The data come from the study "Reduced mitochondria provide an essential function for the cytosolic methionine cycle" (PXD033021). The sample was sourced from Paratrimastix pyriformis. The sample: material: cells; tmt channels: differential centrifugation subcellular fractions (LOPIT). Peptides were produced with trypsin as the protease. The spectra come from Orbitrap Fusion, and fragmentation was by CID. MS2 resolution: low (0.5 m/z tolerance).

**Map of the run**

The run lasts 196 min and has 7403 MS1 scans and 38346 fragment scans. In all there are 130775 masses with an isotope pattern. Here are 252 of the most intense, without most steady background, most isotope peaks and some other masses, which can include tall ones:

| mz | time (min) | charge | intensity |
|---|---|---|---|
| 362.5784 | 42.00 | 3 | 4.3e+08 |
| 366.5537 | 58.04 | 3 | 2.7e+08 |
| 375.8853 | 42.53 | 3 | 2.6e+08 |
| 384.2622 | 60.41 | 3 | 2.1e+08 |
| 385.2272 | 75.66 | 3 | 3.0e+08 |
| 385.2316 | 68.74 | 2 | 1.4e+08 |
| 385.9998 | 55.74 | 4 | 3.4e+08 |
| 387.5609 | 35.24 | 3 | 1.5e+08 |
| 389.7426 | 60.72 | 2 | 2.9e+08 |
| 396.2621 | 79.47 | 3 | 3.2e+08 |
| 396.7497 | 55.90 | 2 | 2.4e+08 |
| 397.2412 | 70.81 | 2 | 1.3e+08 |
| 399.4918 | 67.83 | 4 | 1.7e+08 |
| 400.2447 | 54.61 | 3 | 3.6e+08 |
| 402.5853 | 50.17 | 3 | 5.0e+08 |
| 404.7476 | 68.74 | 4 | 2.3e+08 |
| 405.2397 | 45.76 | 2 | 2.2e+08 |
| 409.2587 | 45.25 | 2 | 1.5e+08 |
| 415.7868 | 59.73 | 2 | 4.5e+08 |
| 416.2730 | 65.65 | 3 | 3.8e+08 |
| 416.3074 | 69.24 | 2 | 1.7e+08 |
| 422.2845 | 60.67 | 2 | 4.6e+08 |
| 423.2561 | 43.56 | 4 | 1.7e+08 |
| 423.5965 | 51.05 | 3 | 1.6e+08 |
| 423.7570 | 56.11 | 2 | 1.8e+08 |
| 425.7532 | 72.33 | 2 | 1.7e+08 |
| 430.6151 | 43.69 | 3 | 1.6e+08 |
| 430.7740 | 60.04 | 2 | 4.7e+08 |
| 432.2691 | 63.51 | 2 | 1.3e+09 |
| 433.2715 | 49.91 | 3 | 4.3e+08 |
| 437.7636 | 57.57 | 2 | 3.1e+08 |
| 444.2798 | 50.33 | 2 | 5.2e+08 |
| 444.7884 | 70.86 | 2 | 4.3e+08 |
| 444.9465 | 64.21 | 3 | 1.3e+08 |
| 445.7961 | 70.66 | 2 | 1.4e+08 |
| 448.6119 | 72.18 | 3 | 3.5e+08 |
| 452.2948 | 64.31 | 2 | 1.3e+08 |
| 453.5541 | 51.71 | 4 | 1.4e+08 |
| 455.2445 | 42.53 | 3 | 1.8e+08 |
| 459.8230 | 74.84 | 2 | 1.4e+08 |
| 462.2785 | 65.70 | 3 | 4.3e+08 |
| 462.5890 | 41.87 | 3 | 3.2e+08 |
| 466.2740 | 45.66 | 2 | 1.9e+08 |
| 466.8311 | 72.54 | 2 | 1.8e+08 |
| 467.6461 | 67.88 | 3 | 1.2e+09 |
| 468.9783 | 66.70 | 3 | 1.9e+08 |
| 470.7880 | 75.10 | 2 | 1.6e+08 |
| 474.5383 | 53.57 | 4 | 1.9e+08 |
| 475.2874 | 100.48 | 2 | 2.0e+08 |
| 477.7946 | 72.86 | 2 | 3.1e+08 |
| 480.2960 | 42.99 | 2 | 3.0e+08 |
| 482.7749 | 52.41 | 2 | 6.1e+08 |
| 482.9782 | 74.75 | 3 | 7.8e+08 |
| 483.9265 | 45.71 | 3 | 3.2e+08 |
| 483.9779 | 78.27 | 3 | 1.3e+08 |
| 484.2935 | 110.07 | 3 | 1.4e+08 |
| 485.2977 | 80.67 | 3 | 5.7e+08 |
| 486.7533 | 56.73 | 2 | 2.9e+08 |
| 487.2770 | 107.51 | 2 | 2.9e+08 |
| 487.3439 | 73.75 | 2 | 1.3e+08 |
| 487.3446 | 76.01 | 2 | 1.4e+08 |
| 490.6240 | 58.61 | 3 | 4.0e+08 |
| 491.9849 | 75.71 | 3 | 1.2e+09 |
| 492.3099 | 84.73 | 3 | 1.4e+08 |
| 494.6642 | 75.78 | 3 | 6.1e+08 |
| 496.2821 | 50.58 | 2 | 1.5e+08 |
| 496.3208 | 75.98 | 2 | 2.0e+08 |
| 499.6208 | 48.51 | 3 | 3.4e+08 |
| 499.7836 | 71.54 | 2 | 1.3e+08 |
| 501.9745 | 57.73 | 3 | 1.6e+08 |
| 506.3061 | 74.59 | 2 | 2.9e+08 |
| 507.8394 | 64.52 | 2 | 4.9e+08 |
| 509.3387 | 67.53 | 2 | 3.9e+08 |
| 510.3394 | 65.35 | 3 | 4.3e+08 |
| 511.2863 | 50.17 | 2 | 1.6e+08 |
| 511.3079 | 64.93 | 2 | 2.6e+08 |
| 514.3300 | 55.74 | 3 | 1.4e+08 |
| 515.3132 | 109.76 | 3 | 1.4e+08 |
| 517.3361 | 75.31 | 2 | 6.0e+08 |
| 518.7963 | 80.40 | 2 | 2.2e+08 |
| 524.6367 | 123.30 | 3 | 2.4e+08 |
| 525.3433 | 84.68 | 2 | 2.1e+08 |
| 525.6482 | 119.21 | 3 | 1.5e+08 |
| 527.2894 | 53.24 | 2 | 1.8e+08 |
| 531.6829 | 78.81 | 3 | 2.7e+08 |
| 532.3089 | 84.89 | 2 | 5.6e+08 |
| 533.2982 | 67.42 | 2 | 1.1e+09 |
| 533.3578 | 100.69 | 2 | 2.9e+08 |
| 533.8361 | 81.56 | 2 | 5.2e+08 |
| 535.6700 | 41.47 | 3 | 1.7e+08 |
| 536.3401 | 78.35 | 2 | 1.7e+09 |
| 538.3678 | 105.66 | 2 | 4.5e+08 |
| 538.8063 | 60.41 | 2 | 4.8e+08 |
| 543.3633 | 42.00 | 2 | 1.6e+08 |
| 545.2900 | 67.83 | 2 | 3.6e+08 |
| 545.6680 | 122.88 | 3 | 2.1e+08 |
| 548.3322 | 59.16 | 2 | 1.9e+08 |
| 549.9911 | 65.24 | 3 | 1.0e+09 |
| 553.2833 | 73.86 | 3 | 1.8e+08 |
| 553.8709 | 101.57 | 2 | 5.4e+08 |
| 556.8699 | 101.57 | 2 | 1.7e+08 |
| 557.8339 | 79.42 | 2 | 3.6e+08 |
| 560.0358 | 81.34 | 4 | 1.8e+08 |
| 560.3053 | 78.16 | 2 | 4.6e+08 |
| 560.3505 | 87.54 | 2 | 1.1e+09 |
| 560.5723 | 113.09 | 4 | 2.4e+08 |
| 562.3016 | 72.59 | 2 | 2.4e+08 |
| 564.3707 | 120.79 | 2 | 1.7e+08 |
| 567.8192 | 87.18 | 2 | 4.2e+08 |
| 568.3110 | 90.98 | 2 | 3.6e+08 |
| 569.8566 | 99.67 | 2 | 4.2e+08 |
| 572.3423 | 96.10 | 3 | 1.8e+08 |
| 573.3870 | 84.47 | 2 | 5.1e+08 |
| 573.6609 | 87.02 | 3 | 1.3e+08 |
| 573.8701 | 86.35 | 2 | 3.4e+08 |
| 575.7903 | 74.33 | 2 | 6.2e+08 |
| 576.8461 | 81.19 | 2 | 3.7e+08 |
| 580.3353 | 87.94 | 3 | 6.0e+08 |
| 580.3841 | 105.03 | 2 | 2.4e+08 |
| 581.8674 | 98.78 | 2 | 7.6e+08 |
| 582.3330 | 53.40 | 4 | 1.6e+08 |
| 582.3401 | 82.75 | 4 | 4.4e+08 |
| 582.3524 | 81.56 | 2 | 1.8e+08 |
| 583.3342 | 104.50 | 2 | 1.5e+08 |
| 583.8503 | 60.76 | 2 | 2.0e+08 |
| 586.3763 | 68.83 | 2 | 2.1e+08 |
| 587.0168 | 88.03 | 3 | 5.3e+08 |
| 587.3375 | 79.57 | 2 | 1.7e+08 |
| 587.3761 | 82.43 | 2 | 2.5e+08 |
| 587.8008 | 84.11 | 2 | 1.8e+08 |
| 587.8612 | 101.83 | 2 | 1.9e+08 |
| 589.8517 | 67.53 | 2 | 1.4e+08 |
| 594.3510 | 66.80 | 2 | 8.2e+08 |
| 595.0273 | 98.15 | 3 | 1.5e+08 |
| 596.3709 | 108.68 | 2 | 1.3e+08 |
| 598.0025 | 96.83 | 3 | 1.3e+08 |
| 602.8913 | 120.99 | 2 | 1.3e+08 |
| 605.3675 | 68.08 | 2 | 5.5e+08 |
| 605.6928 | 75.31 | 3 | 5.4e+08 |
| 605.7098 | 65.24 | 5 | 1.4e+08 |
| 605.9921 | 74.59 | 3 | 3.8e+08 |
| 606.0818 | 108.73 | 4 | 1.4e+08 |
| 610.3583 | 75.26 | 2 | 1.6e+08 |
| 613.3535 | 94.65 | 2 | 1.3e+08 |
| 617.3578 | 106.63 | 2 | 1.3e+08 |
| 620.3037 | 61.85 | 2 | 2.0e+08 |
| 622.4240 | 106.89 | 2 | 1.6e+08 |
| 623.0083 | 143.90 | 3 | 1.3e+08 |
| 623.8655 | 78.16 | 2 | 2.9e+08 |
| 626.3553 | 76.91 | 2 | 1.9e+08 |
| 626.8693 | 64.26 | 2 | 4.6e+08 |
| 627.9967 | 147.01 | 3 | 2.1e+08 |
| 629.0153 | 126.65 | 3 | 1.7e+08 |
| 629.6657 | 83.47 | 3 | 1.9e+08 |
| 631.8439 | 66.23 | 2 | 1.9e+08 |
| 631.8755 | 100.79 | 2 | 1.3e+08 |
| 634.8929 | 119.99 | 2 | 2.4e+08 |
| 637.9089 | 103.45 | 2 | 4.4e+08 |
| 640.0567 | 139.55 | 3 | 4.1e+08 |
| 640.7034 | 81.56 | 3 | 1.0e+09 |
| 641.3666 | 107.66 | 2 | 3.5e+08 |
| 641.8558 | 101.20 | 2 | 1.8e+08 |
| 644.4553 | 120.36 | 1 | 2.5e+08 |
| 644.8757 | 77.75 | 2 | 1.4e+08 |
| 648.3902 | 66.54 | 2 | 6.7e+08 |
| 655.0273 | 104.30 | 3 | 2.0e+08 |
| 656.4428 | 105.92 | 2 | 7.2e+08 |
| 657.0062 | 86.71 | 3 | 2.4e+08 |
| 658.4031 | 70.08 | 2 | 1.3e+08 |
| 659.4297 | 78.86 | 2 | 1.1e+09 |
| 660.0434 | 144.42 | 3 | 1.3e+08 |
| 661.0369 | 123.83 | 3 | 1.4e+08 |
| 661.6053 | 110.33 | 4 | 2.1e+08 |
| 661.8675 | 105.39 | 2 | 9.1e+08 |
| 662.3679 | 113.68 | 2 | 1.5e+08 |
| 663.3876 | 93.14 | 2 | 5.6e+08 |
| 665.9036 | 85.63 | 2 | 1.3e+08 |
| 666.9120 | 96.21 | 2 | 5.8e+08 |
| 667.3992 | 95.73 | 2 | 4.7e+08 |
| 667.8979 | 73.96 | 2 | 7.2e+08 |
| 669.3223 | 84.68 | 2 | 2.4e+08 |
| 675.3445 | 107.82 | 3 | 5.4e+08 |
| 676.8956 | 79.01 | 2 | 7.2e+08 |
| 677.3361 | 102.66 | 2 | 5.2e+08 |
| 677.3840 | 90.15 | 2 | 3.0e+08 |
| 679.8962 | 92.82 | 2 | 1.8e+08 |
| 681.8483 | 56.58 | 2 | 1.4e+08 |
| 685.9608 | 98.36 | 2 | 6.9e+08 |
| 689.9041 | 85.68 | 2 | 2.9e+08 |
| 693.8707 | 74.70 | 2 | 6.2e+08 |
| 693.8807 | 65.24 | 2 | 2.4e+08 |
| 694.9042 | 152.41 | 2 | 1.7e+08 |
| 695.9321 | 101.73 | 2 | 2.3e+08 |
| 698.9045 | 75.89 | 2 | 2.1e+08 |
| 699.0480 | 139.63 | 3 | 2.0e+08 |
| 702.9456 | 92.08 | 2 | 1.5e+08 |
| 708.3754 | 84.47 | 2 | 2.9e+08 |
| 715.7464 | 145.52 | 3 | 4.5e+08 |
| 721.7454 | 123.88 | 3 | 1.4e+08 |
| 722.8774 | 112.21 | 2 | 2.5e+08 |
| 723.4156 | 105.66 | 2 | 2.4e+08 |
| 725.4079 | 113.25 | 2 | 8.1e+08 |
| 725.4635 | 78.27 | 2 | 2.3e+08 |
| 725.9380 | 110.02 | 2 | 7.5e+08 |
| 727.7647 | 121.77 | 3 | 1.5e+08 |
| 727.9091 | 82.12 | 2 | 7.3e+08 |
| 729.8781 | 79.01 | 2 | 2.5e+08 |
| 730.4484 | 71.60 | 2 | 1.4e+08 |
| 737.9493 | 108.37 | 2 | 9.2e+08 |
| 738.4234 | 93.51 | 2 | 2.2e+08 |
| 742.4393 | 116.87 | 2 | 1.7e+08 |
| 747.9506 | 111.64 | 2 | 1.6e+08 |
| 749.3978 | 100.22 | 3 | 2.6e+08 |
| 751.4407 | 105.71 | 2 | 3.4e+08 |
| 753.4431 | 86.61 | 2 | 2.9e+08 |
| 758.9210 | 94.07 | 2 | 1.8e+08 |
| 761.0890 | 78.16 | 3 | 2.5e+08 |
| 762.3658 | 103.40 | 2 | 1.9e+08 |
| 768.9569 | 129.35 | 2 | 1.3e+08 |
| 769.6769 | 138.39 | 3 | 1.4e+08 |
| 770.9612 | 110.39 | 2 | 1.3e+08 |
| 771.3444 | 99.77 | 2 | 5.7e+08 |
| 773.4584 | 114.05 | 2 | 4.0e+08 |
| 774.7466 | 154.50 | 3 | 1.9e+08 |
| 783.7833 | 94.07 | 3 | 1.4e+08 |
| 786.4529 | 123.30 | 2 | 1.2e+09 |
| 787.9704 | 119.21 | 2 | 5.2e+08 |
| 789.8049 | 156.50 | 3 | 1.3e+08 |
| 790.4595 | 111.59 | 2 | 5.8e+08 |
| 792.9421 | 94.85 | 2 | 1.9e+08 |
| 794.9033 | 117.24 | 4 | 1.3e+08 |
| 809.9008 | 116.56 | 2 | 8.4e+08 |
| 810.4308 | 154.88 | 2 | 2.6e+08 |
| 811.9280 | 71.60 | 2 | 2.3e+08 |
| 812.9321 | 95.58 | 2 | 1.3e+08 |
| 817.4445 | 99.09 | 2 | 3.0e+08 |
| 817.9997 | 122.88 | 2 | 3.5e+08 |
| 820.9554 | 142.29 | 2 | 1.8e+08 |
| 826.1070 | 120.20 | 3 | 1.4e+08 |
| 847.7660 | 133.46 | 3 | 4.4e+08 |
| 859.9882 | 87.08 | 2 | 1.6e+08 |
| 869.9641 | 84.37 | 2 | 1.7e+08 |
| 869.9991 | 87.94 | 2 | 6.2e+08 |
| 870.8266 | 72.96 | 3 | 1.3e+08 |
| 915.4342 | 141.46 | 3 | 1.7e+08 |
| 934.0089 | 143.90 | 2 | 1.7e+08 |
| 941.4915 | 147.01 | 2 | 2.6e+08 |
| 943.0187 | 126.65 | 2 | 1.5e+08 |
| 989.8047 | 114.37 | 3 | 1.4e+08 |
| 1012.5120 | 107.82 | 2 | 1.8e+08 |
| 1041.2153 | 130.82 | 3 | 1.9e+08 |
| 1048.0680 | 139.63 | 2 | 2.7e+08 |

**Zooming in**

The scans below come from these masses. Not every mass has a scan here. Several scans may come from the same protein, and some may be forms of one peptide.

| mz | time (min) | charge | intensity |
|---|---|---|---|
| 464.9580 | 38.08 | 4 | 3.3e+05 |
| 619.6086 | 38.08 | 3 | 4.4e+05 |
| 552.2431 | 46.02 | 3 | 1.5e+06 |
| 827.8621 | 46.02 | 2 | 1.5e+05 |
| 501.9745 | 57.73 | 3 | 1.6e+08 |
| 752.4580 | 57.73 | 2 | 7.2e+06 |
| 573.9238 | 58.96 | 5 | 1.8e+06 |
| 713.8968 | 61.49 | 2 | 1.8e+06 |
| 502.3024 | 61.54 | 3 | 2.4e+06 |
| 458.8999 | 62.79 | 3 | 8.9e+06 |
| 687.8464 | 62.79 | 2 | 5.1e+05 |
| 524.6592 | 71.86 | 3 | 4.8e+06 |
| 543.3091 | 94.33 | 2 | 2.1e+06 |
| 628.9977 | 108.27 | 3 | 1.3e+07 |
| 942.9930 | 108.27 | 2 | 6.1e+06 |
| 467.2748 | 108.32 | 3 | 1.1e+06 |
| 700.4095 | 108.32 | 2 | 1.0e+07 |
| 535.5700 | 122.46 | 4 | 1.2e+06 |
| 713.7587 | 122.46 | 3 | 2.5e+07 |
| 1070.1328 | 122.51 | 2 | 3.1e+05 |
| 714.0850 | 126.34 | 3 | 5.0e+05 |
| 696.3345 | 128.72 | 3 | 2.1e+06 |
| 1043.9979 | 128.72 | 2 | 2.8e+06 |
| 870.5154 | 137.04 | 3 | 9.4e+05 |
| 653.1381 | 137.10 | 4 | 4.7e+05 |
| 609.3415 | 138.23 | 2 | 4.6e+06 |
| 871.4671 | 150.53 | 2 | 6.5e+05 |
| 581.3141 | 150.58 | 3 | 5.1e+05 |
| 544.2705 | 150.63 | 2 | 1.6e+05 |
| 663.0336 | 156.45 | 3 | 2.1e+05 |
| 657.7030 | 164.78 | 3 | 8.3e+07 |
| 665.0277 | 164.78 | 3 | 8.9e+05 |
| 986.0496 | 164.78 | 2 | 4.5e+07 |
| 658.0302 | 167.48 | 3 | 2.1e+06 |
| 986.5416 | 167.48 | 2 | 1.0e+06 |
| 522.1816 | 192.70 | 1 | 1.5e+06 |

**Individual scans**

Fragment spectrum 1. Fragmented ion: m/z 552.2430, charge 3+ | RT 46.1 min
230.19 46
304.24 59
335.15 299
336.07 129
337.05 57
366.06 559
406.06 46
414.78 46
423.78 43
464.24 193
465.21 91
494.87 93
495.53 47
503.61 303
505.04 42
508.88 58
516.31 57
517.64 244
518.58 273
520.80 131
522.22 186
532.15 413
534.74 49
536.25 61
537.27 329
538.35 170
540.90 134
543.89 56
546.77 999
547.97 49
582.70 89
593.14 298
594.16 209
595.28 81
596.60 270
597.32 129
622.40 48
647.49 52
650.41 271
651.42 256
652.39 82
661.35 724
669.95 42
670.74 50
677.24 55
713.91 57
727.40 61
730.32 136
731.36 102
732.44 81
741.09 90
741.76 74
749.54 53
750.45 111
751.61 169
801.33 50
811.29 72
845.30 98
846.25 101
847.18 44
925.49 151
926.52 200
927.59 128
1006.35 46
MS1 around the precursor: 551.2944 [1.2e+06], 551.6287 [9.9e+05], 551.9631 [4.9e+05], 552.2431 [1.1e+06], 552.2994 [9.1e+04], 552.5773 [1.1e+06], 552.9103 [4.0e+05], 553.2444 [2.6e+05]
Interpretation: [TMT6plex]-SYGIC[Carbamidomethyl]DHEEC[Carbamidomethyl]R - 99%
Identified fragments: 366.06 is y5++ | 532.15 is b7++ | 537.27 is b3 | 503.61 is y7++ | 335.15 is y2 | 593.14 is y4 | 650.41 is b4 | 596.60 is b8++ | 464.24 is y3 | 925.49 is b6 | 730.32 is y5 | 845.30 is y6 | 741.09 is b10++ | 622.40 is a4 | 669.95 is y10++

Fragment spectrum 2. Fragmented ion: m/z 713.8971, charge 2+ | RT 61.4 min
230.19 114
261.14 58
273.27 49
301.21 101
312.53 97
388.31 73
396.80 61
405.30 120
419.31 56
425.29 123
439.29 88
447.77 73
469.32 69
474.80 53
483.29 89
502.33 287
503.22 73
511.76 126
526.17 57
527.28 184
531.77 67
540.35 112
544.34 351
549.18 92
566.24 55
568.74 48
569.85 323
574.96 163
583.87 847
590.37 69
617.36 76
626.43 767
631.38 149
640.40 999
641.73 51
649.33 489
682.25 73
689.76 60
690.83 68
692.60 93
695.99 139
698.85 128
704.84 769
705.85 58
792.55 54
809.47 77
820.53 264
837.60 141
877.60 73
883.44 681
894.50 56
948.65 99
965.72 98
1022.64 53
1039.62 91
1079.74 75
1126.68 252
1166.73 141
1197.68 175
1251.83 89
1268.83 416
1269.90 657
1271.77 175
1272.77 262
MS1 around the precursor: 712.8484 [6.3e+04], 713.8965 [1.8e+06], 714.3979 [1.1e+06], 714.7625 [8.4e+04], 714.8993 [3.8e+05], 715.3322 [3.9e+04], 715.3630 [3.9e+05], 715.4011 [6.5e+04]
Interpretation: [TMT6plex]-ASRPPVGAGGSLE - 99%
Identified fragments: 640.40 is b12++ | 583.87 is b11++ | 704.84 is p-H2O++ | 883.44 is y10 | 544.34 is b3 | 820.53 is b6-NH3 | 1126.68 is y12 | 527.28 is b3-NH3 | 1166.73 is b11 | 837.60 is b6 | 405.30 is y4 | 540.35 is b10++ | 301.21 is b1 | 948.65 is b8-NH3 | 965.72 is b8 | 1039.62 is y11 | 1251.83 is a12 | 1079.74 is b10 | 877.60 is b7-NH3 | 388.31 is b2 | 590.37 is y7 | 261.14 is y2 | 894.50 is b7 | 419.31 is b6++ | 273.27 is a1

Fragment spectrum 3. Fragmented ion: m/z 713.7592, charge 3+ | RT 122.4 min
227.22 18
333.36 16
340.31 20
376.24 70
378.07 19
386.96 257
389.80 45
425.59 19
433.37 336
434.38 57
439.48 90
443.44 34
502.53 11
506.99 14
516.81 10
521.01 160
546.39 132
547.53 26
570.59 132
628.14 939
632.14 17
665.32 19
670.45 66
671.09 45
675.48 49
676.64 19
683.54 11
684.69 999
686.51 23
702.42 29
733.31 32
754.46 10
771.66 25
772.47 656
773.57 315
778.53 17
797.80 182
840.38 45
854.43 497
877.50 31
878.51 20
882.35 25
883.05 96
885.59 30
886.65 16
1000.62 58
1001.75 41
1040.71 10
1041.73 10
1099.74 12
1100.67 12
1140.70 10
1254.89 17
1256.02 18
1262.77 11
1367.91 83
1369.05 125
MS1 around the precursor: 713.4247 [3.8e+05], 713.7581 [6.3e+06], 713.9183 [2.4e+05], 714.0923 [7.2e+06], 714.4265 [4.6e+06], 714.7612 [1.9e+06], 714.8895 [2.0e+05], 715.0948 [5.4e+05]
Interpretation: [TMT6plex]-HLGQIVYVDLPEIGK[TMT6plex] - 99%
Identified fragments: 684.69 is b10++ | 628.14 is b9++ | 772.47 is y5 | 854.43 is b13++ | 433.37 is y2 | 773.57 is y5 M+1 | 386.96 is y5++ | 797.80 is b12++ | 521.01 is b7++ | 570.59 is b8++ | 546.39 is y3 | 439.48 is b6++ | 1367.91 is b10 | 376.24 is y1 | 1000.62 is y7 | 434.38 is y2 M+1 | 675.48 is y4 | 389.80 is b5++ | 1001.75 is y7 M+1 | 443.44 is y6++ | 877.50 is b6 | 885.59 is y6 | 547.53 is y3 M+1 | 878.51 is b6 M+1 | 676.64 is y4 M+1 | 778.53 is b5 | 886.65 is y6 M+1 | 1099.74 is y8 | 1262.77 is y9

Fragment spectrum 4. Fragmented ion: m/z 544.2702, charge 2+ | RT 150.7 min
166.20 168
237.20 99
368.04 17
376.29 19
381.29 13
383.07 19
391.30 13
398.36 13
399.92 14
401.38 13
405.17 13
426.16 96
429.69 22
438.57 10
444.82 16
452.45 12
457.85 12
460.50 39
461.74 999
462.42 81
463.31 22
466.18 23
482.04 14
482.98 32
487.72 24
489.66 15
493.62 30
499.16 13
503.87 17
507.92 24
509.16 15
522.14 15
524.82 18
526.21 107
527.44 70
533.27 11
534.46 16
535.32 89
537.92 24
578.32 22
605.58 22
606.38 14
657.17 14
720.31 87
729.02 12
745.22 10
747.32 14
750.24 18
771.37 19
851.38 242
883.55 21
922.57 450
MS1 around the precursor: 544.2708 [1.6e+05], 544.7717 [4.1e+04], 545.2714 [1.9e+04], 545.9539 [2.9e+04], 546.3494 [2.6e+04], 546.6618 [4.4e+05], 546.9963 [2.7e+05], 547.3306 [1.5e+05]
Interpretation: [TMT6plex]-EVFDMAF - 99%
Identified fragments: 922.57 is b6 | 851.38 is b5 | 166.20 is y1 | 237.20 is y2 | 535.32 is p-H2O++ | 720.31 is b4 | 605.58 is b3

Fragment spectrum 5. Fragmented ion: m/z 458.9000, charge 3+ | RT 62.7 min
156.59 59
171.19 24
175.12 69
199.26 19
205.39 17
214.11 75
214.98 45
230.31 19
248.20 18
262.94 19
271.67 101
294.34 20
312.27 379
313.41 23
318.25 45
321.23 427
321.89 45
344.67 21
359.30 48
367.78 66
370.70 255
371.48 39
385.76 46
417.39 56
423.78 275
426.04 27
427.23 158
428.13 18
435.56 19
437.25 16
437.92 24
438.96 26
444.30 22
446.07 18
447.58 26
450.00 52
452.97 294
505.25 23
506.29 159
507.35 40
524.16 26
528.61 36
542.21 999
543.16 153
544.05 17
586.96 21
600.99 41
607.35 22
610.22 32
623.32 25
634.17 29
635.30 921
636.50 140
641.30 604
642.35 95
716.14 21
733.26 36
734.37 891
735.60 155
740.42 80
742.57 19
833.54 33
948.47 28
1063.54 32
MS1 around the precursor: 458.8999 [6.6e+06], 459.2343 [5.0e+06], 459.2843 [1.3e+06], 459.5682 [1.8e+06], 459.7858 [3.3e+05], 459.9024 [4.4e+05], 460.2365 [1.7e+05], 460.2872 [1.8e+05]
Interpretation: [TMT6plex]-EFEVVDDHR - 99%
Identified fragments: 542.21 is y4 | 635.30 is b3 | 734.37 is b4 | 641.30 is y5 | 321.23 is y5++ | 312.27 is y2 | 452.97 is p-H2O+++ | 370.70 is y6++ | 506.29 is b2 | 427.23 is y3 | 543.16 is y4 M+1 | 271.67 is y4++ | 642.35 is y5 M+1 | 740.42 is y6 | 175.12 is y1 | 367.78 is b4++ | 156.59 is y2++ | 417.39 is b5++ | 359.30 is b1 | 600.99 is b8++ | 507.35 is b2 M+1 | 833.54 is b5 | 1063.54 is b7 | 948.47 is b6 | 623.32 is y5-H2O | 607.35 is a3 | 428.13 is y3 M+1

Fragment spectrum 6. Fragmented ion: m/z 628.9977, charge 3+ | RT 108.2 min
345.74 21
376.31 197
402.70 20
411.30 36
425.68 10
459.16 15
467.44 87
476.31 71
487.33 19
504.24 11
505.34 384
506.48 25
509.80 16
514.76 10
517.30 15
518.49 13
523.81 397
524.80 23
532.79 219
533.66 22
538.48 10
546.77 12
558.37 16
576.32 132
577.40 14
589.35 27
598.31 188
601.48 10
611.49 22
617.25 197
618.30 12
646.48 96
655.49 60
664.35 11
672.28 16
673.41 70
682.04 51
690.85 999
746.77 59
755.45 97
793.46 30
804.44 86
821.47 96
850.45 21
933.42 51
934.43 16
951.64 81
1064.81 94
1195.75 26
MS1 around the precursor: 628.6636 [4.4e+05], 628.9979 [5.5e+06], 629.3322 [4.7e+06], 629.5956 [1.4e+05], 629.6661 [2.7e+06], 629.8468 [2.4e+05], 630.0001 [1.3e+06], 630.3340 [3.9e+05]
Interpretation: [TMT6plex]-DTAEFGTLMNAEK[TMT6plex] - 99%
Identified fragments: 690.85 is b11++ | 523.81 is b8-H2O++ | 505.34 is y2 | 532.79 is b8++ | 376.31 is y1 | 598.31 is b9++ | 576.32 is y3 | 755.45 is b12++ | 821.47 is y5 | 646.48 is b4 | 1064.81 is b8 | 467.44 is b7-H2O++ | 804.44 is y5-NH3 | 951.64 is b7 | 476.31 is b7++ | 673.41 is y4-NH3 | 655.49 is b10++ | 682.04 is b11-H2O++ | 411.30 is y5++ | 793.46 is b5 | 589.35 is b9-H2O++ | 1195.75 is b9 | 506.48 is y2 M+1 | 611.49 is y9-H2O++ | 850.45 is b6 | 345.74 is y4++ | 577.40 is y3 M+1

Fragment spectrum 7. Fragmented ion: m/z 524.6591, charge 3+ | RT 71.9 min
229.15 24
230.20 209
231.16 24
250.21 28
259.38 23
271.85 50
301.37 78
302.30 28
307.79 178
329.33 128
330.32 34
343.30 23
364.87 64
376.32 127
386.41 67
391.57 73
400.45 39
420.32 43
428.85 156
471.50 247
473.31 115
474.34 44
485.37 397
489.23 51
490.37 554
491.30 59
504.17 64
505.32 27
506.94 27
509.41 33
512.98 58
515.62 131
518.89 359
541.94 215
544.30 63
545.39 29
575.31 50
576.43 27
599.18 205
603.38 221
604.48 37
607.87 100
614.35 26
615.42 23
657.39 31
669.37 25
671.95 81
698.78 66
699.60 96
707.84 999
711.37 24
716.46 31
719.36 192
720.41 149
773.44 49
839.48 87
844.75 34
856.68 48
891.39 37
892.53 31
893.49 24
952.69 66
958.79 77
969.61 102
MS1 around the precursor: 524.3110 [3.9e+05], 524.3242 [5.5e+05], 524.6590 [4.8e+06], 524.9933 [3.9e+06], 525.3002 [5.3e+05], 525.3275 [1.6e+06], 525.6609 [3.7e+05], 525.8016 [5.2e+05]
Interpretation: [TMT6plex]-LRDNAGLINK[TMT6plex] - 99%
Identified fragments: 490.37 is y2 | 485.37 is b7++ | 518.89 is p-H2O+++ | 471.50 is a2 or y7-NH3++ | 603.38 is y3 | 541.94 is b8++ | 599.18 is b9++ | 307.79 is b3++ | 428.85 is b6++ | 376.32 is y1 | 473.31 is y2-NH3 | 969.61 is b7 | 839.48 is b6-NH3 | 491.30 is y2 M+1 | 474.34 is y2-NH3 M+1 | 400.45 is b5++ | 604.48 is y3 M+1 | 716.46 is y4 | 614.35 is b3 | 343.30 is b1

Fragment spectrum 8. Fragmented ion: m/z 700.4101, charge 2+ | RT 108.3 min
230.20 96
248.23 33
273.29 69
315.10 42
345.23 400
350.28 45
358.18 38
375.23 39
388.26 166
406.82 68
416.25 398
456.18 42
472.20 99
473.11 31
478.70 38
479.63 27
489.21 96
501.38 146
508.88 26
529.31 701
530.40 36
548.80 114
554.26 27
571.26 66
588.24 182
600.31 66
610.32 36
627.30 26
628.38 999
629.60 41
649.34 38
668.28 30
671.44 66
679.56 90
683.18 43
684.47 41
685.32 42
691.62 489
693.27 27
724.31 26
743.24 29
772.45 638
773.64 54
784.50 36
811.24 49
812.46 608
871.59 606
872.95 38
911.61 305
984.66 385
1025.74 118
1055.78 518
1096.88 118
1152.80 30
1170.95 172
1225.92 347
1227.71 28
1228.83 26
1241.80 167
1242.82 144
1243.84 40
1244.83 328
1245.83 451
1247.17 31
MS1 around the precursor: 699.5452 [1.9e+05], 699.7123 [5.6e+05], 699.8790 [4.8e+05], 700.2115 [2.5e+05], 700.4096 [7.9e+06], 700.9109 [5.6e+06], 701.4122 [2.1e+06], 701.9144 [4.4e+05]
Interpretation: [TMT6plex]-DALVAIVNAER - 99%
Identified fragments: 628.38 is b4 | 529.31 is b3 | 772.45 is y7 | 812.46 is b6 | 871.59 is y8 | 1055.78 is y10 | 691.62 is p-H2O++ | 345.23 is b1 | 416.25 is b2 | 984.66 is y9 | 1225.92 is b10 | 911.61 is b7 | 588.24 is y5 | 388.26 is a2 | 501.38 is a3 | 1096.88 is b9 | 1025.74 is b8 | 472.20 is y4-NH3 | 489.21 is y4 | 671.44 is a5 | 600.31 is a4 | 571.26 is y5-NH3 | 773.64 is y7 M+1 | 684.47 is y6-NH3 | 375.23 is y3 | 358.18 is y3-NH3 | 530.40 is b3 M+1 | 784.50 is a6 | 610.32 is b4-H2O | 473.11 is y4-NH3 M+1

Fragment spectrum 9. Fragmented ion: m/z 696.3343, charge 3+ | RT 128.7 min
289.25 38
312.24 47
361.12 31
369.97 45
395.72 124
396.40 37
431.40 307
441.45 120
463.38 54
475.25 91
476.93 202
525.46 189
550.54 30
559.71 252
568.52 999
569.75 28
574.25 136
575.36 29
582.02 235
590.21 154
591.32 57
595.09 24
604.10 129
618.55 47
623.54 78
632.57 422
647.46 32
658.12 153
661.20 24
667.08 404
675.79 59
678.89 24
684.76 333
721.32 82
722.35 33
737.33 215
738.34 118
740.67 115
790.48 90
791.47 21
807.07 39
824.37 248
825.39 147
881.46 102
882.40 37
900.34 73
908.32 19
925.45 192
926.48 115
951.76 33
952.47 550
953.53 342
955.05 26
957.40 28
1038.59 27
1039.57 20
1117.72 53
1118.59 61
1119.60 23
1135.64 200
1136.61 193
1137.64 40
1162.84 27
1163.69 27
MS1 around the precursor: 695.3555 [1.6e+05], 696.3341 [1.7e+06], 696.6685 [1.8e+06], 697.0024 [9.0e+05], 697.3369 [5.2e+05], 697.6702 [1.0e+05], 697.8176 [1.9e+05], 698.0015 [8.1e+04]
Interpretation: [TMT6plex]-NTEFC[Carbamidomethyl]APLTSFDWNR - 99%
Identified fragments: 568.52 is y9++ | 952.47 is b6 | 632.57 is b9++ | 667.08 is b10-H2O++ | 953.53 is b6 M+1 | 824.37 is y6 | 582.02 is b8++ | 737.33 is y5 | 476.93 is b6++ | 1135.64 is y9 | 925.45 is y7 | 525.46 is b7++ | 590.21 is y4 | 825.39 is y6 M+1 | 574.25 is b3 | 604.10 is y10++ | 441.45 is b5++ | 738.34 is y5 M+1 | 926.48 is y7 M+1 | 881.46 is b5 | 475.25 is y3 | 721.32 is b4 | 591.32 is y4 M+1 | 463.38 is y7++ | 807.07 is b12++ | 289.25 is y2 | 882.40 is b5 M+1 | 722.35 is b4 M+1 | 575.36 is b3 M+1 | 1038.59 is y8 | 1039.57 is y8 M+1

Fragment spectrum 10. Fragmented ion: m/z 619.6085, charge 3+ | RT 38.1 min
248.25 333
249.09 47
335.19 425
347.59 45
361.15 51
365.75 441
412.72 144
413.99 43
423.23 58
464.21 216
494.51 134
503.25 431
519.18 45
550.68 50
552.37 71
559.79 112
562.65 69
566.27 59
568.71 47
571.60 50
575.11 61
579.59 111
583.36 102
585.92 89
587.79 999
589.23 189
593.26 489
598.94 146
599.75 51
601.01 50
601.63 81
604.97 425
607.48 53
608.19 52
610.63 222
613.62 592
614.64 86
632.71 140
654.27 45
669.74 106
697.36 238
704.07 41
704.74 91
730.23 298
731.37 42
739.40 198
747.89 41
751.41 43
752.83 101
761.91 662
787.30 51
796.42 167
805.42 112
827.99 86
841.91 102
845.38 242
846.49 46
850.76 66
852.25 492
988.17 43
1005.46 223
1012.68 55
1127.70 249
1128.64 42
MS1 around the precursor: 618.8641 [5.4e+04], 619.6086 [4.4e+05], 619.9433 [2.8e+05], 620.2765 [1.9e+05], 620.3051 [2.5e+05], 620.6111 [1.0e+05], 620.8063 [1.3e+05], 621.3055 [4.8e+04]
Against scan 1, this peptide measures about 202.10 Da heavier. The peaks in common include scan 1's y2, y3, y4, y5, y5++, y6, y7++ and y10++. Shifted by that mass, divided by the ion's charge: scan 1's b3 to 739.40 (b5 here), b7++ to 632.71 (b9++ here), b8++ to 697.36 (b10++ here), b10++ to 841.91 (b12++ here).
Interpretation: [TMT6plex]-TTSYGIC[Carbamidomethyl]DHEEC[Carbamidomethyl]R - 99%
Identified fragments: 761.91 is b11++ | 613.62 is p-H2O+++ | 593.26 is y4 | 365.75 is y5++ | 503.25 is y7++ | 335.19 is y2 | 730.23 is y5 | 845.38 is y6 | 697.36 is b10++ | 1005.46 is y7 | 464.21 is y3 | 739.40 is b5 | 632.71 is b9++ | 559.79 is y8++ | 669.74 is y10++ | 841.91 is b12++ | 752.83 is b11-H2O++ | 423.23 is y6++ | 846.49 is y6 M+1 | 519.18 is b3 | 731.37 is y5 M+1

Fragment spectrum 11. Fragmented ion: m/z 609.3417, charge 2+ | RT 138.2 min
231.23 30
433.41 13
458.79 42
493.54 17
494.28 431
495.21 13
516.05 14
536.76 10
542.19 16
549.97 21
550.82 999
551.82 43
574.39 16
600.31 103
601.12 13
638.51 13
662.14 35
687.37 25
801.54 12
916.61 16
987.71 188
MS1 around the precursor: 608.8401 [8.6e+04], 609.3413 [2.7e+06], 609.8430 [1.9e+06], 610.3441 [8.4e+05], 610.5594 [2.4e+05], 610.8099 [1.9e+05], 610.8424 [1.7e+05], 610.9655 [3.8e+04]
Interpretation: [TMT6plex]-MNVLNDALV - 90%
Identified fragments: 987.71 is b7 | 600.31 is p-H2O++ | 231.23 is y2 | 687.37 is b4 | 916.61 is b6 | 574.39 is b3 | 801.54 is b5

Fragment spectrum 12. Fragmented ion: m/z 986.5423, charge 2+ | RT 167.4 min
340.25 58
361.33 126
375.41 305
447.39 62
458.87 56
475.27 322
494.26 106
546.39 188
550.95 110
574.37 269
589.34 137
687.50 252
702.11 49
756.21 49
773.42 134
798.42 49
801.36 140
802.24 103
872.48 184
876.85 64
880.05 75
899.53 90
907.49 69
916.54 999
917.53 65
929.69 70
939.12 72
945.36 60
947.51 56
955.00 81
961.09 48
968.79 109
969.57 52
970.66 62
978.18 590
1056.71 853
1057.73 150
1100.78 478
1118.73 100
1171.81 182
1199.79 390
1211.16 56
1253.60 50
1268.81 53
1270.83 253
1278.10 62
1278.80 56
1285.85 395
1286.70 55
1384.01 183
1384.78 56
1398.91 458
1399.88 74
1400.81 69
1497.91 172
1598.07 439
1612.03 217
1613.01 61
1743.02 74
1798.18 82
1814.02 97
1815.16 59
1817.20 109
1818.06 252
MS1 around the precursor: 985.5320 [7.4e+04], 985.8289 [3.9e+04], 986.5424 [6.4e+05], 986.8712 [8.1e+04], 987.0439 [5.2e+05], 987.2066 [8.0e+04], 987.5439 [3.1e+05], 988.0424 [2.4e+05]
Against scan 8, this peptide measures about 572.26 Da heavier. The peaks in common include scan 8's y3. Moved by the same mass: scan 8's b8 to 1598.07 (b13 here), b10 to 1798.18 (b15 here).
Interpretation: [TMT6plex]-MNVLNDALVAIVN[Deamidated]AER - 99%
Identified fragments: 916.54 is b6 | 1056.71 is y10 | 1100.78 is b8 | 1398.91 is y13 | 1598.07 is b13 | 1285.85 is y12 | 1199.79 is b9 | 475.27 is b2 | 375.41 is y3 | 574.37 is b3 | 1270.83 is b10 | 687.50 is b4 | 1612.03 is y15 | 546.39 is a3 | 872.48 is y8 | 1384.01 is b11 | 1171.81 is y11 | 1497.91 is y14 | 1057.73 is y10 M+1 | 801.36 is b5 | 589.34 is y5 | 773.42 is y7 | 361.33 is b1 | 968.79 is y9-NH3 | 899.53 is b6-NH3 | 1798.18 is b15 | 1399.88 is y13 M+1 | 917.53 is b6 M+1 | 447.39 is a2 | 970.66 is b7-NH3 | 1613.01 is y15 M+1 | 1286.70 is y12 M+1 | 1268.81 is y12-NH3 | 1253.60 is b10-NH3

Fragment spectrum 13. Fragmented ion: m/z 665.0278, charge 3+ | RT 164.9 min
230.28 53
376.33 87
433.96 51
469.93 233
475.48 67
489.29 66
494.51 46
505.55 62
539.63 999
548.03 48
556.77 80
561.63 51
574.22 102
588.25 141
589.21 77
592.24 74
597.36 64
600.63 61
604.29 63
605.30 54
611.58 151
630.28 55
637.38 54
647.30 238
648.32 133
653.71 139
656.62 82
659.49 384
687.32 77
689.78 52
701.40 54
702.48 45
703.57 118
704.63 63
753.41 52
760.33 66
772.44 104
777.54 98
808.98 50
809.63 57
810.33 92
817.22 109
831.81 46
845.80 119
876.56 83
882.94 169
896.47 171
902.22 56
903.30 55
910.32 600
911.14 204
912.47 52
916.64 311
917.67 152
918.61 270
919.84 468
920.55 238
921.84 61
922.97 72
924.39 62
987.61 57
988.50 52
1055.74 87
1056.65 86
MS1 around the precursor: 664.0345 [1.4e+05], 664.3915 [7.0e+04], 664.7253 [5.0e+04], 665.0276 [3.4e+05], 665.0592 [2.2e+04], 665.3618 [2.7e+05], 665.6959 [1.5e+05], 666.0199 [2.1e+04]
Interpretation: none found

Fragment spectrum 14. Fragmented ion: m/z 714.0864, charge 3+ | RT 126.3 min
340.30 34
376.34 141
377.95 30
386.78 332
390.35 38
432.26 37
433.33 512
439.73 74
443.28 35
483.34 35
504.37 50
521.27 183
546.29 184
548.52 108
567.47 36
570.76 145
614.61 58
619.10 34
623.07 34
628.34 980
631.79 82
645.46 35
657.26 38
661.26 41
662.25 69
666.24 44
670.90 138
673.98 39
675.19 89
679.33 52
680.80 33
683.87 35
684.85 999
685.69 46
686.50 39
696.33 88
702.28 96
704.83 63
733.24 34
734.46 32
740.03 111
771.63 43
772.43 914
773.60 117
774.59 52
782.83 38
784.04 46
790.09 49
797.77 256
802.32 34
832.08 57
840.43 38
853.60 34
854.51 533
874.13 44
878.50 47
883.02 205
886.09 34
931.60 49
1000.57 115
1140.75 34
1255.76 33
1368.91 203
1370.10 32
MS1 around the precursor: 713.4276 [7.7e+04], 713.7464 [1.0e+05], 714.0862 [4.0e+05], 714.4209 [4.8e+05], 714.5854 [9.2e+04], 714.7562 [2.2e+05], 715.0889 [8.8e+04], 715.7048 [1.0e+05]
Relative to scan 3, this peptide measures about 0.98 Da heavier. The peaks in common include scan 3's y1, y2, y3, y4, y5, y5++, y6++ and y7.
Interpretation: [TMT6plex]-HLGQ[Deamidated]IVYVDLPEIGK[TMT6plex] - 95%
Identified fragments: 684.85 is b10++ | 628.34 is b9++ | 772.43 is y5 | 854.51 is b13++ | 433.33 is y2 | 386.78 is y5++ | 797.77 is b12++ | 883.02 is b14++ | 1368.91 is b10 | 546.29 is y3 | 521.27 is b7++ | 570.76 is b8++ | 376.34 is y1 | 773.60 is y5 M+1 | 1000.57 is y7 | 675.19 is y4 | 631.79 is y9++ | 439.73 is b6++ | 878.50 is b6 | 666.24 is b4 | 390.35 is b5++ | 443.28 is y6++ | 1140.75 is b8 | 1255.76 is b9 | 1370.10 is b10 M+1

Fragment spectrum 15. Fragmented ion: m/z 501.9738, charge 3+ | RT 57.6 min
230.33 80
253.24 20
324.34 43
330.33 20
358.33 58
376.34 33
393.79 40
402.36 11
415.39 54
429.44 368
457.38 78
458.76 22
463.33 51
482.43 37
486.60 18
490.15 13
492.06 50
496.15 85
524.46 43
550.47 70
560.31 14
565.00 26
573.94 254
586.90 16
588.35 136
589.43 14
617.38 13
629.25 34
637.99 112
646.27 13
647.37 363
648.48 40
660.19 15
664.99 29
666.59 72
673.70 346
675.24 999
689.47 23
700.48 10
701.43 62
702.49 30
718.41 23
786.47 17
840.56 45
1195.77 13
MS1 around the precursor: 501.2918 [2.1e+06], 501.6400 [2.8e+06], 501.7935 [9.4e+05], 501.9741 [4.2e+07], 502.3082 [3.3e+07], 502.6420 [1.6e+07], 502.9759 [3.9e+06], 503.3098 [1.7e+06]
Interpretation: [TMT6plex]-QVMIRPSSK[TMT6plex] - 99%
Identified fragments: 429.44 is b5++ | 647.37 is y4 | 573.94 is y8++ | 588.35 is b3 | 496.15 is p-H2O+++ | 457.38 is b2 | 550.47 is y3 | 701.43 is b4 | 463.33 is y2 | 840.56 is b5-NH3 | 324.34 is y4++ | 524.46 is y7++ | 648.48 is y4 M+1 | 376.34 is y1 | 702.49 is b4 M+1 | 458.76 is y6++ | 589.43 is b3 M+1

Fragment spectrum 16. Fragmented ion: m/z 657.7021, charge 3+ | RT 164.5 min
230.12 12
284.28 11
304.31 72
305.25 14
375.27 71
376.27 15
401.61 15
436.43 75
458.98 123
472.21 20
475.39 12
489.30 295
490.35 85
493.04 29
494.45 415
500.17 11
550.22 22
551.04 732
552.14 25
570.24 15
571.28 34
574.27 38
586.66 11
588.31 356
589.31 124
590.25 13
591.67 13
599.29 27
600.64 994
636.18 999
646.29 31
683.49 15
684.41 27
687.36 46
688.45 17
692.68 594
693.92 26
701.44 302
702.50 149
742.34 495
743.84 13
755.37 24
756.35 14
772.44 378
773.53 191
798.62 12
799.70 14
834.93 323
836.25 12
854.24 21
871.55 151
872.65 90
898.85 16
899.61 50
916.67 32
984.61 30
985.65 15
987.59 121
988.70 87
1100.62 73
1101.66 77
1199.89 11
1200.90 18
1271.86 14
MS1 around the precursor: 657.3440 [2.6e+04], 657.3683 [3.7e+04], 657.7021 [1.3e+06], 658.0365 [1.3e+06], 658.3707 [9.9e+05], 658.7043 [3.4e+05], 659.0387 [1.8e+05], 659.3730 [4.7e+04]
Relative to scan 12, this peptide measures about 0.99 Da lighter. The peaks in common include scan 12's b3, b4, b6, b8 and y3.
Interpretation: [TMT6plex]-MNVLNDALVAIVNAER - 99%
Identified fragments: 636.18 is b10++ | 600.64 is b9++ | 551.04 is b8++ | 692.68 is b11++ | 742.34 is b12++ | 494.45 is b7++ | 772.44 is y7 | 588.31 is y5 | 834.93 is b14++ | 701.44 is y6 | 489.30 is y4 | 871.55 is y8 | 702.50 is y6 M+1 | 589.31 is y5 M+1 | 458.98 is b6++ | 987.59 is b7 | 872.65 is y8 M+1 | 988.70 is b7 M+1 | 490.35 is y4 M+1 | 436.43 is y8++ | 1100.62 is b8 | 304.31 is y2 | 375.27 is y3 | 687.36 is b4 | 574.27 is b3 | 571.28 is y5-NH3 | 916.67 is b6 | 984.61 is y9 | 493.04 is y9++ | 684.41 is y6-NH3 | 755.37 is y7-NH3 | 688.45 is b4 M+1 | 376.27 is y3 M+1 | 985.65 is y9 M+1 | 756.35 is y7-NH3 M+1

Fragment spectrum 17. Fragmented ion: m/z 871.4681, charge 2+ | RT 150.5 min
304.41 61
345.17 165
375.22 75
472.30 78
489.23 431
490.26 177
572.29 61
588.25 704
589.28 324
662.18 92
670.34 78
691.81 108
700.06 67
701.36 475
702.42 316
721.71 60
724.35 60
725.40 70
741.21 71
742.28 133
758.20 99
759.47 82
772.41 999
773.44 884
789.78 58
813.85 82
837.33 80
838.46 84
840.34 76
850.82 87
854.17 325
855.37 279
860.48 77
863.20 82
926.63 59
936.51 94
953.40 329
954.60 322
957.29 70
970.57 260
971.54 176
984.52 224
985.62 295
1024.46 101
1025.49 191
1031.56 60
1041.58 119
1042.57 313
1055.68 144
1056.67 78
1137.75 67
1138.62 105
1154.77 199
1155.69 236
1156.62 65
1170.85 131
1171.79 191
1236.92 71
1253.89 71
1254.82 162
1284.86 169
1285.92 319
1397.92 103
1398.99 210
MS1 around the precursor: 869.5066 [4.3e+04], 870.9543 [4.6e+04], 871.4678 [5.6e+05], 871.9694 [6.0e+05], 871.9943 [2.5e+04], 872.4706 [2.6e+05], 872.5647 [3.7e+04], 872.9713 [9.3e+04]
Compared with scan 16, this peptide measures about 229.16 Da lighter. Recurring here: that scan's y3, y4, y5, y6, y7 and y9. Moved by the same mass: scan 16's b3 to 345.17, b7 to 758.20.
Interpretation: MNVLNDALVAIVNAER - 99%
Identified fragments: 772.41 is y7 | 588.25 is y5 | 701.36 is y6 | 489.23 is y4 | 589.28 is y5 M+1 | 970.57 is b9 | 984.52 is y9 | 490.26 is y4 M+1 | 971.54 is b9 M+1 | 1284.86 is y12 | 345.17 is b3 | 1055.68 is y10 | 1041.58 is b10 | 1397.92 is y13 | 1024.46 is b10-NH3 | 758.20 is b7 | 472.30 is y4-NH3 | 1056.67 is y10 M+1 | 670.34 is b6-NH3 | 375.22 is y3 | 741.21 is b7-NH3 | 572.29 is b5

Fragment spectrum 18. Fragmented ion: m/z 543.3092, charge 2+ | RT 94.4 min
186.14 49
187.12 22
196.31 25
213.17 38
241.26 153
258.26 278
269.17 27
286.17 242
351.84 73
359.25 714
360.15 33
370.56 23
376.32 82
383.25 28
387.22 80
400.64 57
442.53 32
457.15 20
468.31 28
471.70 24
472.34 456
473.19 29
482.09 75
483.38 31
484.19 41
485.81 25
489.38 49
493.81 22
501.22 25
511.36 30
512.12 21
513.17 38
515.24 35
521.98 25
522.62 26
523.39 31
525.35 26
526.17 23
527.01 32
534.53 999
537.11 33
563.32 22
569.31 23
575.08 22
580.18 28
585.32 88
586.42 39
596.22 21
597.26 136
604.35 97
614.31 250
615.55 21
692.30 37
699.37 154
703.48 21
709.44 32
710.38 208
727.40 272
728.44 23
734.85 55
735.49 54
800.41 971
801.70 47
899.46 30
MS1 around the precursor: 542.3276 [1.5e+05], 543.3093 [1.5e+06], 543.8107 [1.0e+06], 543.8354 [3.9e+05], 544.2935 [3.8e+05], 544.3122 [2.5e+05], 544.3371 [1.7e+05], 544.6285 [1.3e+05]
Interpretation: WVTNLLPSR - 99%
Identified fragments: 534.53 is p-H2O++ | 800.41 is y7 | 359.25 is y3 or a3 | 472.34 is y4 | 258.26 is a2 | 727.40 is b6 | 614.31 is b5 | 286.17 is b2 | 710.38 is b6-NH3 | 699.37 is y6 | 597.26 is b5-NH3 | 585.32 is y5 | 387.22 is b3 | 484.19 is b4-NH3 | 709.44 is b6-H2O | 899.46 is y8 | 473.19 is y4 M+1 | 501.22 is b4 | 728.44 is b6 M+1 | 596.22 is b5-H2O

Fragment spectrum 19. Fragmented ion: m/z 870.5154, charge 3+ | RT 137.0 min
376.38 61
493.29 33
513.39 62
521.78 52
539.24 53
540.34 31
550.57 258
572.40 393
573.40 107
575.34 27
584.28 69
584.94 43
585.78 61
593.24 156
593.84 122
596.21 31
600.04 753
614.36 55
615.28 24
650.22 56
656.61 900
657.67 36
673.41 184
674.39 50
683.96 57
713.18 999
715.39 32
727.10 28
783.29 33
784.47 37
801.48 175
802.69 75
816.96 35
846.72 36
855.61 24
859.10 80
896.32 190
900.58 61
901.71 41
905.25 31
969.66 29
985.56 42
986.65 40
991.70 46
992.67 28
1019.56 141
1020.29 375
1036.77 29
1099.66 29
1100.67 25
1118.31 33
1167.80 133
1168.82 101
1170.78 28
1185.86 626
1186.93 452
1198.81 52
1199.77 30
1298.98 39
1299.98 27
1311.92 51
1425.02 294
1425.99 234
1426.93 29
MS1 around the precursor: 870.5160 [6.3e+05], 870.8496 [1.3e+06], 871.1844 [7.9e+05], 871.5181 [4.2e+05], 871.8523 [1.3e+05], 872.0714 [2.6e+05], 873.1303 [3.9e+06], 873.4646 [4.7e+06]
Interpretation: [TMT6plex]-QADVTGALGGVLIPSTVQTPVK[TMT6plex] - 99%
Identified fragments: 713.18 is b13++ | 656.61 is b12++ | 600.04 is b11++ | 1185.86 is y9 | 1186.93 is y9 M+1 | 572.40 is y3 | 1425.02 is b13 | 550.57 is b10++ | 1425.99 is b13 M+1 | 896.32 is b17-H2O++ or y16-H2O++ | 673.41 is y4 | 801.48 is y5 or b6 | 593.24 is y9++ | 1019.56 is b19++ | 1167.80 is y9-H2O | 573.40 is y3 M+1 | 1168.82 is y9-H2O M+1 | 900.58 is y6 | 376.38 is y1 | 1198.81 is b11 | 674.39 is y4 M+1 | 985.56 is b8 | 901.71 is y6 M+1 | 1199.77 is b11 M+1 | 1099.66 is b10 | 1100.67 is b10 M+1

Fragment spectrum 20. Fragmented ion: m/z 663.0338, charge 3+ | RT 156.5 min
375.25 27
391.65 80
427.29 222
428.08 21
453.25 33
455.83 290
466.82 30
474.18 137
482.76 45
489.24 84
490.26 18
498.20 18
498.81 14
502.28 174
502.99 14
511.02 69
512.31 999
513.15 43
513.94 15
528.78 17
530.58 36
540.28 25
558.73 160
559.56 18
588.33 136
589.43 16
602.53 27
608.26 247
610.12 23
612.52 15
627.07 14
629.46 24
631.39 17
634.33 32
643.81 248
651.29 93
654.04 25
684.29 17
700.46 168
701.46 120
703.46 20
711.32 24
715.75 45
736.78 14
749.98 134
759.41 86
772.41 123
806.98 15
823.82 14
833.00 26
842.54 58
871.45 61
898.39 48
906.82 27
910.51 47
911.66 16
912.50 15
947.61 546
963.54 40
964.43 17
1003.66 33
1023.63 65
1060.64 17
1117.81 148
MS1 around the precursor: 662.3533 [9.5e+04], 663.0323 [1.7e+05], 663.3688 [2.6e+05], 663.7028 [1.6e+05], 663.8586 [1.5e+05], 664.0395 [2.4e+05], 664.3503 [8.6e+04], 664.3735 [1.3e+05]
Compared with scan 16, the neutral mass is about 16.00 Da heavier. Shared peaks include that scan's y3, y4, y5, y7 and y8. Moved by the same mass, divided by the ion's charge: that scan's b7++ to 502.28, b8++ to 558.73, b9++ to 608.26, b10++ to 643.81, b11++ to 700.46.
Interpretation: [TMT6plex]-M[Oxidation]NVLNDALVAIVNAER - 90%
Identified fragments: 643.81 is b10++ | 608.26 is b9++ | 427.29 is y8-H2O++ | 502.28 is b7++ | 700.46 is b11++ | 558.73 is b8++ | 474.18 is b2-NH3 | 588.33 is y5 | 749.98 is b12++ | 772.41 is y7 | 489.24 is y4 | 871.45 is y8 | 842.54 is b14++ | 375.25 is y3 | 490.26 is y4 M+1 | 589.43 is y5 M+1

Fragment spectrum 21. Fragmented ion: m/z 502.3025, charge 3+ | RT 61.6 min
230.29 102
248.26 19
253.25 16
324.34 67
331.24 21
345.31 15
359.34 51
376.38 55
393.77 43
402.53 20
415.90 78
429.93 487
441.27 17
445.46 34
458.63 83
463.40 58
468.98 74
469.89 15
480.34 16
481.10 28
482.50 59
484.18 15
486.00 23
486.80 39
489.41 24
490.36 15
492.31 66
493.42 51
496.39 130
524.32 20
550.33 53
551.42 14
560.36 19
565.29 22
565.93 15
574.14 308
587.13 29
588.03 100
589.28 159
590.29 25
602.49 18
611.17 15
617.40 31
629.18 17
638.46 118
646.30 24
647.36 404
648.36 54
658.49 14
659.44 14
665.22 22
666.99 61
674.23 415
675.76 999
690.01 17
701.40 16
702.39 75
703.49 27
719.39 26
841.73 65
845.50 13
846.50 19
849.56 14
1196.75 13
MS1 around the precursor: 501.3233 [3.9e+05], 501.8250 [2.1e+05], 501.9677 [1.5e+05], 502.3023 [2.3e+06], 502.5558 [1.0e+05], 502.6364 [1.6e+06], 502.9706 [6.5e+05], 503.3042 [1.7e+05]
Compared with scan 15, the neutral mass is about 0.99 Da heavier. Recurring here: scan 15's b5++, y1, y2, y3, y4, y4++ and y8++.
Interpretation: [TMT6plex]-Q[Deamidated]VMIRPSSK[TMT6plex] - 99%
Identified fragments: 429.93 is b5++ | 647.36 is y4 | 574.14 is y8++ | 589.28 is b3 | 496.39 is p-H2O+++ | 458.63 is y6++ or b2 | 702.39 is b4 | 324.34 is y4++ | 463.40 is y2 | 376.38 is y1 | 648.36 is y4 M+1 | 550.33 is y3 | 445.46 is y2-H2O | 703.49 is b4 M+1 | 590.29 is b3 M+1 | 331.24 is a1 | 402.53 is y5++ | 551.42 is y3 M+1

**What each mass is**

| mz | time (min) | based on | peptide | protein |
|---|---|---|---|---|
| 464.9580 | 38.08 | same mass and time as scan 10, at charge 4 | [TMT6plex]-TTSYGIC[Carbamidomethyl]DHEEC[Carbamidomethyl]R | 40S ribosomal protein S15a (A0ABQ8UJZ8) |
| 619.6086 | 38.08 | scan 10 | [TMT6plex]-TTSYGIC[Carbamidomethyl]DHEEC[Carbamidomethyl]R | 40S ribosomal protein S15a (A0ABQ8UJZ8) |
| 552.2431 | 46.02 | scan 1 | [TMT6plex]-SYGIC[Carbamidomethyl]DHEEC[Carbamidomethyl]R | 40S ribosomal protein S15a (A0ABQ8UJZ8) |
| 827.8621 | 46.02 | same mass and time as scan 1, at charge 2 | [TMT6plex]-SYGIC[Carbamidomethyl]DHEEC[Carbamidomethyl]R | 40S ribosomal protein S15a (A0ABQ8UJZ8) |
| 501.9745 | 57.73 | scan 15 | [TMT6plex]-QVMIRPSSK[TMT6plex] | 40S ribosomal protein S15a (A0ABQ8UJZ8) |
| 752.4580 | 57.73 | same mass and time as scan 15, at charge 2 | [TMT6plex]-QVMIRPSSK[TMT6plex] | 40S ribosomal protein S15a (A0ABQ8UJZ8) |
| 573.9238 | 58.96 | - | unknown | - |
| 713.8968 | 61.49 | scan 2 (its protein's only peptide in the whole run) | [TMT6plex]-ASRPPVGAGGSLE | Uncharacterized protein (A0ABQ8UFC6) (rests on one peptide) |
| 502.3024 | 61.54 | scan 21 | [TMT6plex]-Q[Deamidated]VMIRPSSK[TMT6plex] | 40S ribosomal protein S15a (A0ABQ8UJZ8) |
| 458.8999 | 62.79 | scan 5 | [TMT6plex]-EFEVVDDHR | 40S ribosomal protein S15a (A0ABQ8UJZ8) |
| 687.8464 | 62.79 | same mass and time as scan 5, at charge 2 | [TMT6plex]-EFEVVDDHR | 40S ribosomal protein S15a (A0ABQ8UJZ8) |
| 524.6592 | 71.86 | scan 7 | [TMT6plex]-LRDNAGLINK[TMT6plex] | Glycine cleavage system H protein (B0F467) |
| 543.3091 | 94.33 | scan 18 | WVTNLLPSR | 40S ribosomal protein S15a (A0ABQ8UJZ8) |
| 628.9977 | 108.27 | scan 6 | [TMT6plex]-DTAEFGTLMNAEK[TMT6plex] | Glycine cleavage system H protein (B0F467) |
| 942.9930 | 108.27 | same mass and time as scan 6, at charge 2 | [TMT6plex]-DTAEFGTLMNAEK[TMT6plex] | Glycine cleavage system H protein (B0F467) |
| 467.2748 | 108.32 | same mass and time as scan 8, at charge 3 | [TMT6plex]-DALVAIVNAER | 40S ribosomal protein S15a (A0ABQ8UJZ8) |
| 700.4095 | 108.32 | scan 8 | [TMT6plex]-DALVAIVNAER | 40S ribosomal protein S15a (A0ABQ8UJZ8) |
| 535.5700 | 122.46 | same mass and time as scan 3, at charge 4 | [TMT6plex]-HLGQIVYVDLPEIGK[TMT6plex] | Glycine cleavage system H protein (B0F467) |
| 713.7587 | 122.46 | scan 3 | [TMT6plex]-HLGQIVYVDLPEIGK[TMT6plex] | Glycine cleavage system H protein (B0F467) |
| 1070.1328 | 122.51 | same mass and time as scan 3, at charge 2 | [TMT6plex]-HLGQIVYVDLPEIGK[TMT6plex] | Glycine cleavage system H protein (B0F467) |
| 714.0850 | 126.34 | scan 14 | [TMT6plex]-HLGQ[Deamidated]IVYVDLPEIGK[TMT6plex] | Glycine cleavage system H protein (B0F467) |
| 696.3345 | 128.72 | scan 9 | [TMT6plex]-NTEFC[Carbamidomethyl]APLTSFDWNR | WD40 repeat protein (A0ABQ8UIX0) |
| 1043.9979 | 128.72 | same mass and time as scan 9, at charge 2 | [TMT6plex]-NTEFC[Carbamidomethyl]APLTSFDWNR | WD40 repeat protein (A0ABQ8UIX0) |
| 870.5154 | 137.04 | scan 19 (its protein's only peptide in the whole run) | [TMT6plex]-QADVTGALGGVLIPSTVQTPVK[TMT6plex] | Chaperonin 10 (A0ABQ8USF9) (rests on one peptide) |
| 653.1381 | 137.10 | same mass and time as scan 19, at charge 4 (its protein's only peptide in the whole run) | [TMT6plex]-QADVTGALGGVLIPSTVQTPVK[TMT6plex] | Chaperonin 10 (A0ABQ8USF9) (rests on one peptide) |
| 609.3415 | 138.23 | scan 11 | [TMT6plex]-MNVLNDALV | 40S ribosomal protein S15a (A0ABQ8UJZ8) |
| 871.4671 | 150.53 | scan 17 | MNVLNDALVAIVNAER | 40S ribosomal protein S15a (A0ABQ8UJZ8) |
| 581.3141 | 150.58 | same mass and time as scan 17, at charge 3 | MNVLNDALVAIVNAER | 40S ribosomal protein S15a (A0ABQ8UJZ8) |
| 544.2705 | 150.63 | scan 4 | [TMT6plex]-EVFDMAF | WD40 repeat protein (A0ABQ8UIX0) |
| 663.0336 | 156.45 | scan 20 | [TMT6plex]-M[Oxidation]NVLNDALVAIVNAER | 40S ribosomal protein S15a (A0ABQ8UJZ8) |
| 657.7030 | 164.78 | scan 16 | [TMT6plex]-MNVLNDALVAIVNAER | 40S ribosomal protein S15a (A0ABQ8UJZ8) |
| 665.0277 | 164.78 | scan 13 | unknown | - |
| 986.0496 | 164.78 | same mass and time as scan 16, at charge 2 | [TMT6plex]-MNVLNDALVAIVNAER | 40S ribosomal protein S15a (A0ABQ8UJZ8) |
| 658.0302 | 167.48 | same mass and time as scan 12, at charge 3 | [TMT6plex]-MNVLNDALVAIVN[Deamidated]AER | 40S ribosomal protein S15a (A0ABQ8UJZ8) |
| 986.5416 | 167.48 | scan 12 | [TMT6plex]-MNVLNDALVAIVN[Deamidated]AER | 40S ribosomal protein S15a (A0ABQ8UJZ8) |
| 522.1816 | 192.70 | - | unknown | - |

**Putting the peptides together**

- Scans 1, 5, 8, 10, 11, 12, 15, 16, 17, 18, 20 and 21: 8 peptides of 40S ribosomal protein S15a (PAPYR_7489, A0ABQ8UJZ8). These scans cover residues 4-19, 24-32, 49-57, 89-97 and 105-117 of its 130 residues.
- Scans 3, 6, 7 and 14: 3 peptides of Glycine cleavage system H protein (PAPYR_640, B0F467). These scans cover residues 47-61, 96-105 and 120-132 of its 141 residues.
- Scans 4 and 9: 2 peptides of WD40 repeat protein (PAPYR_5930, A0ABQ8UIX0). These scans cover residues 187-201 and 236-242 of its 399 residues.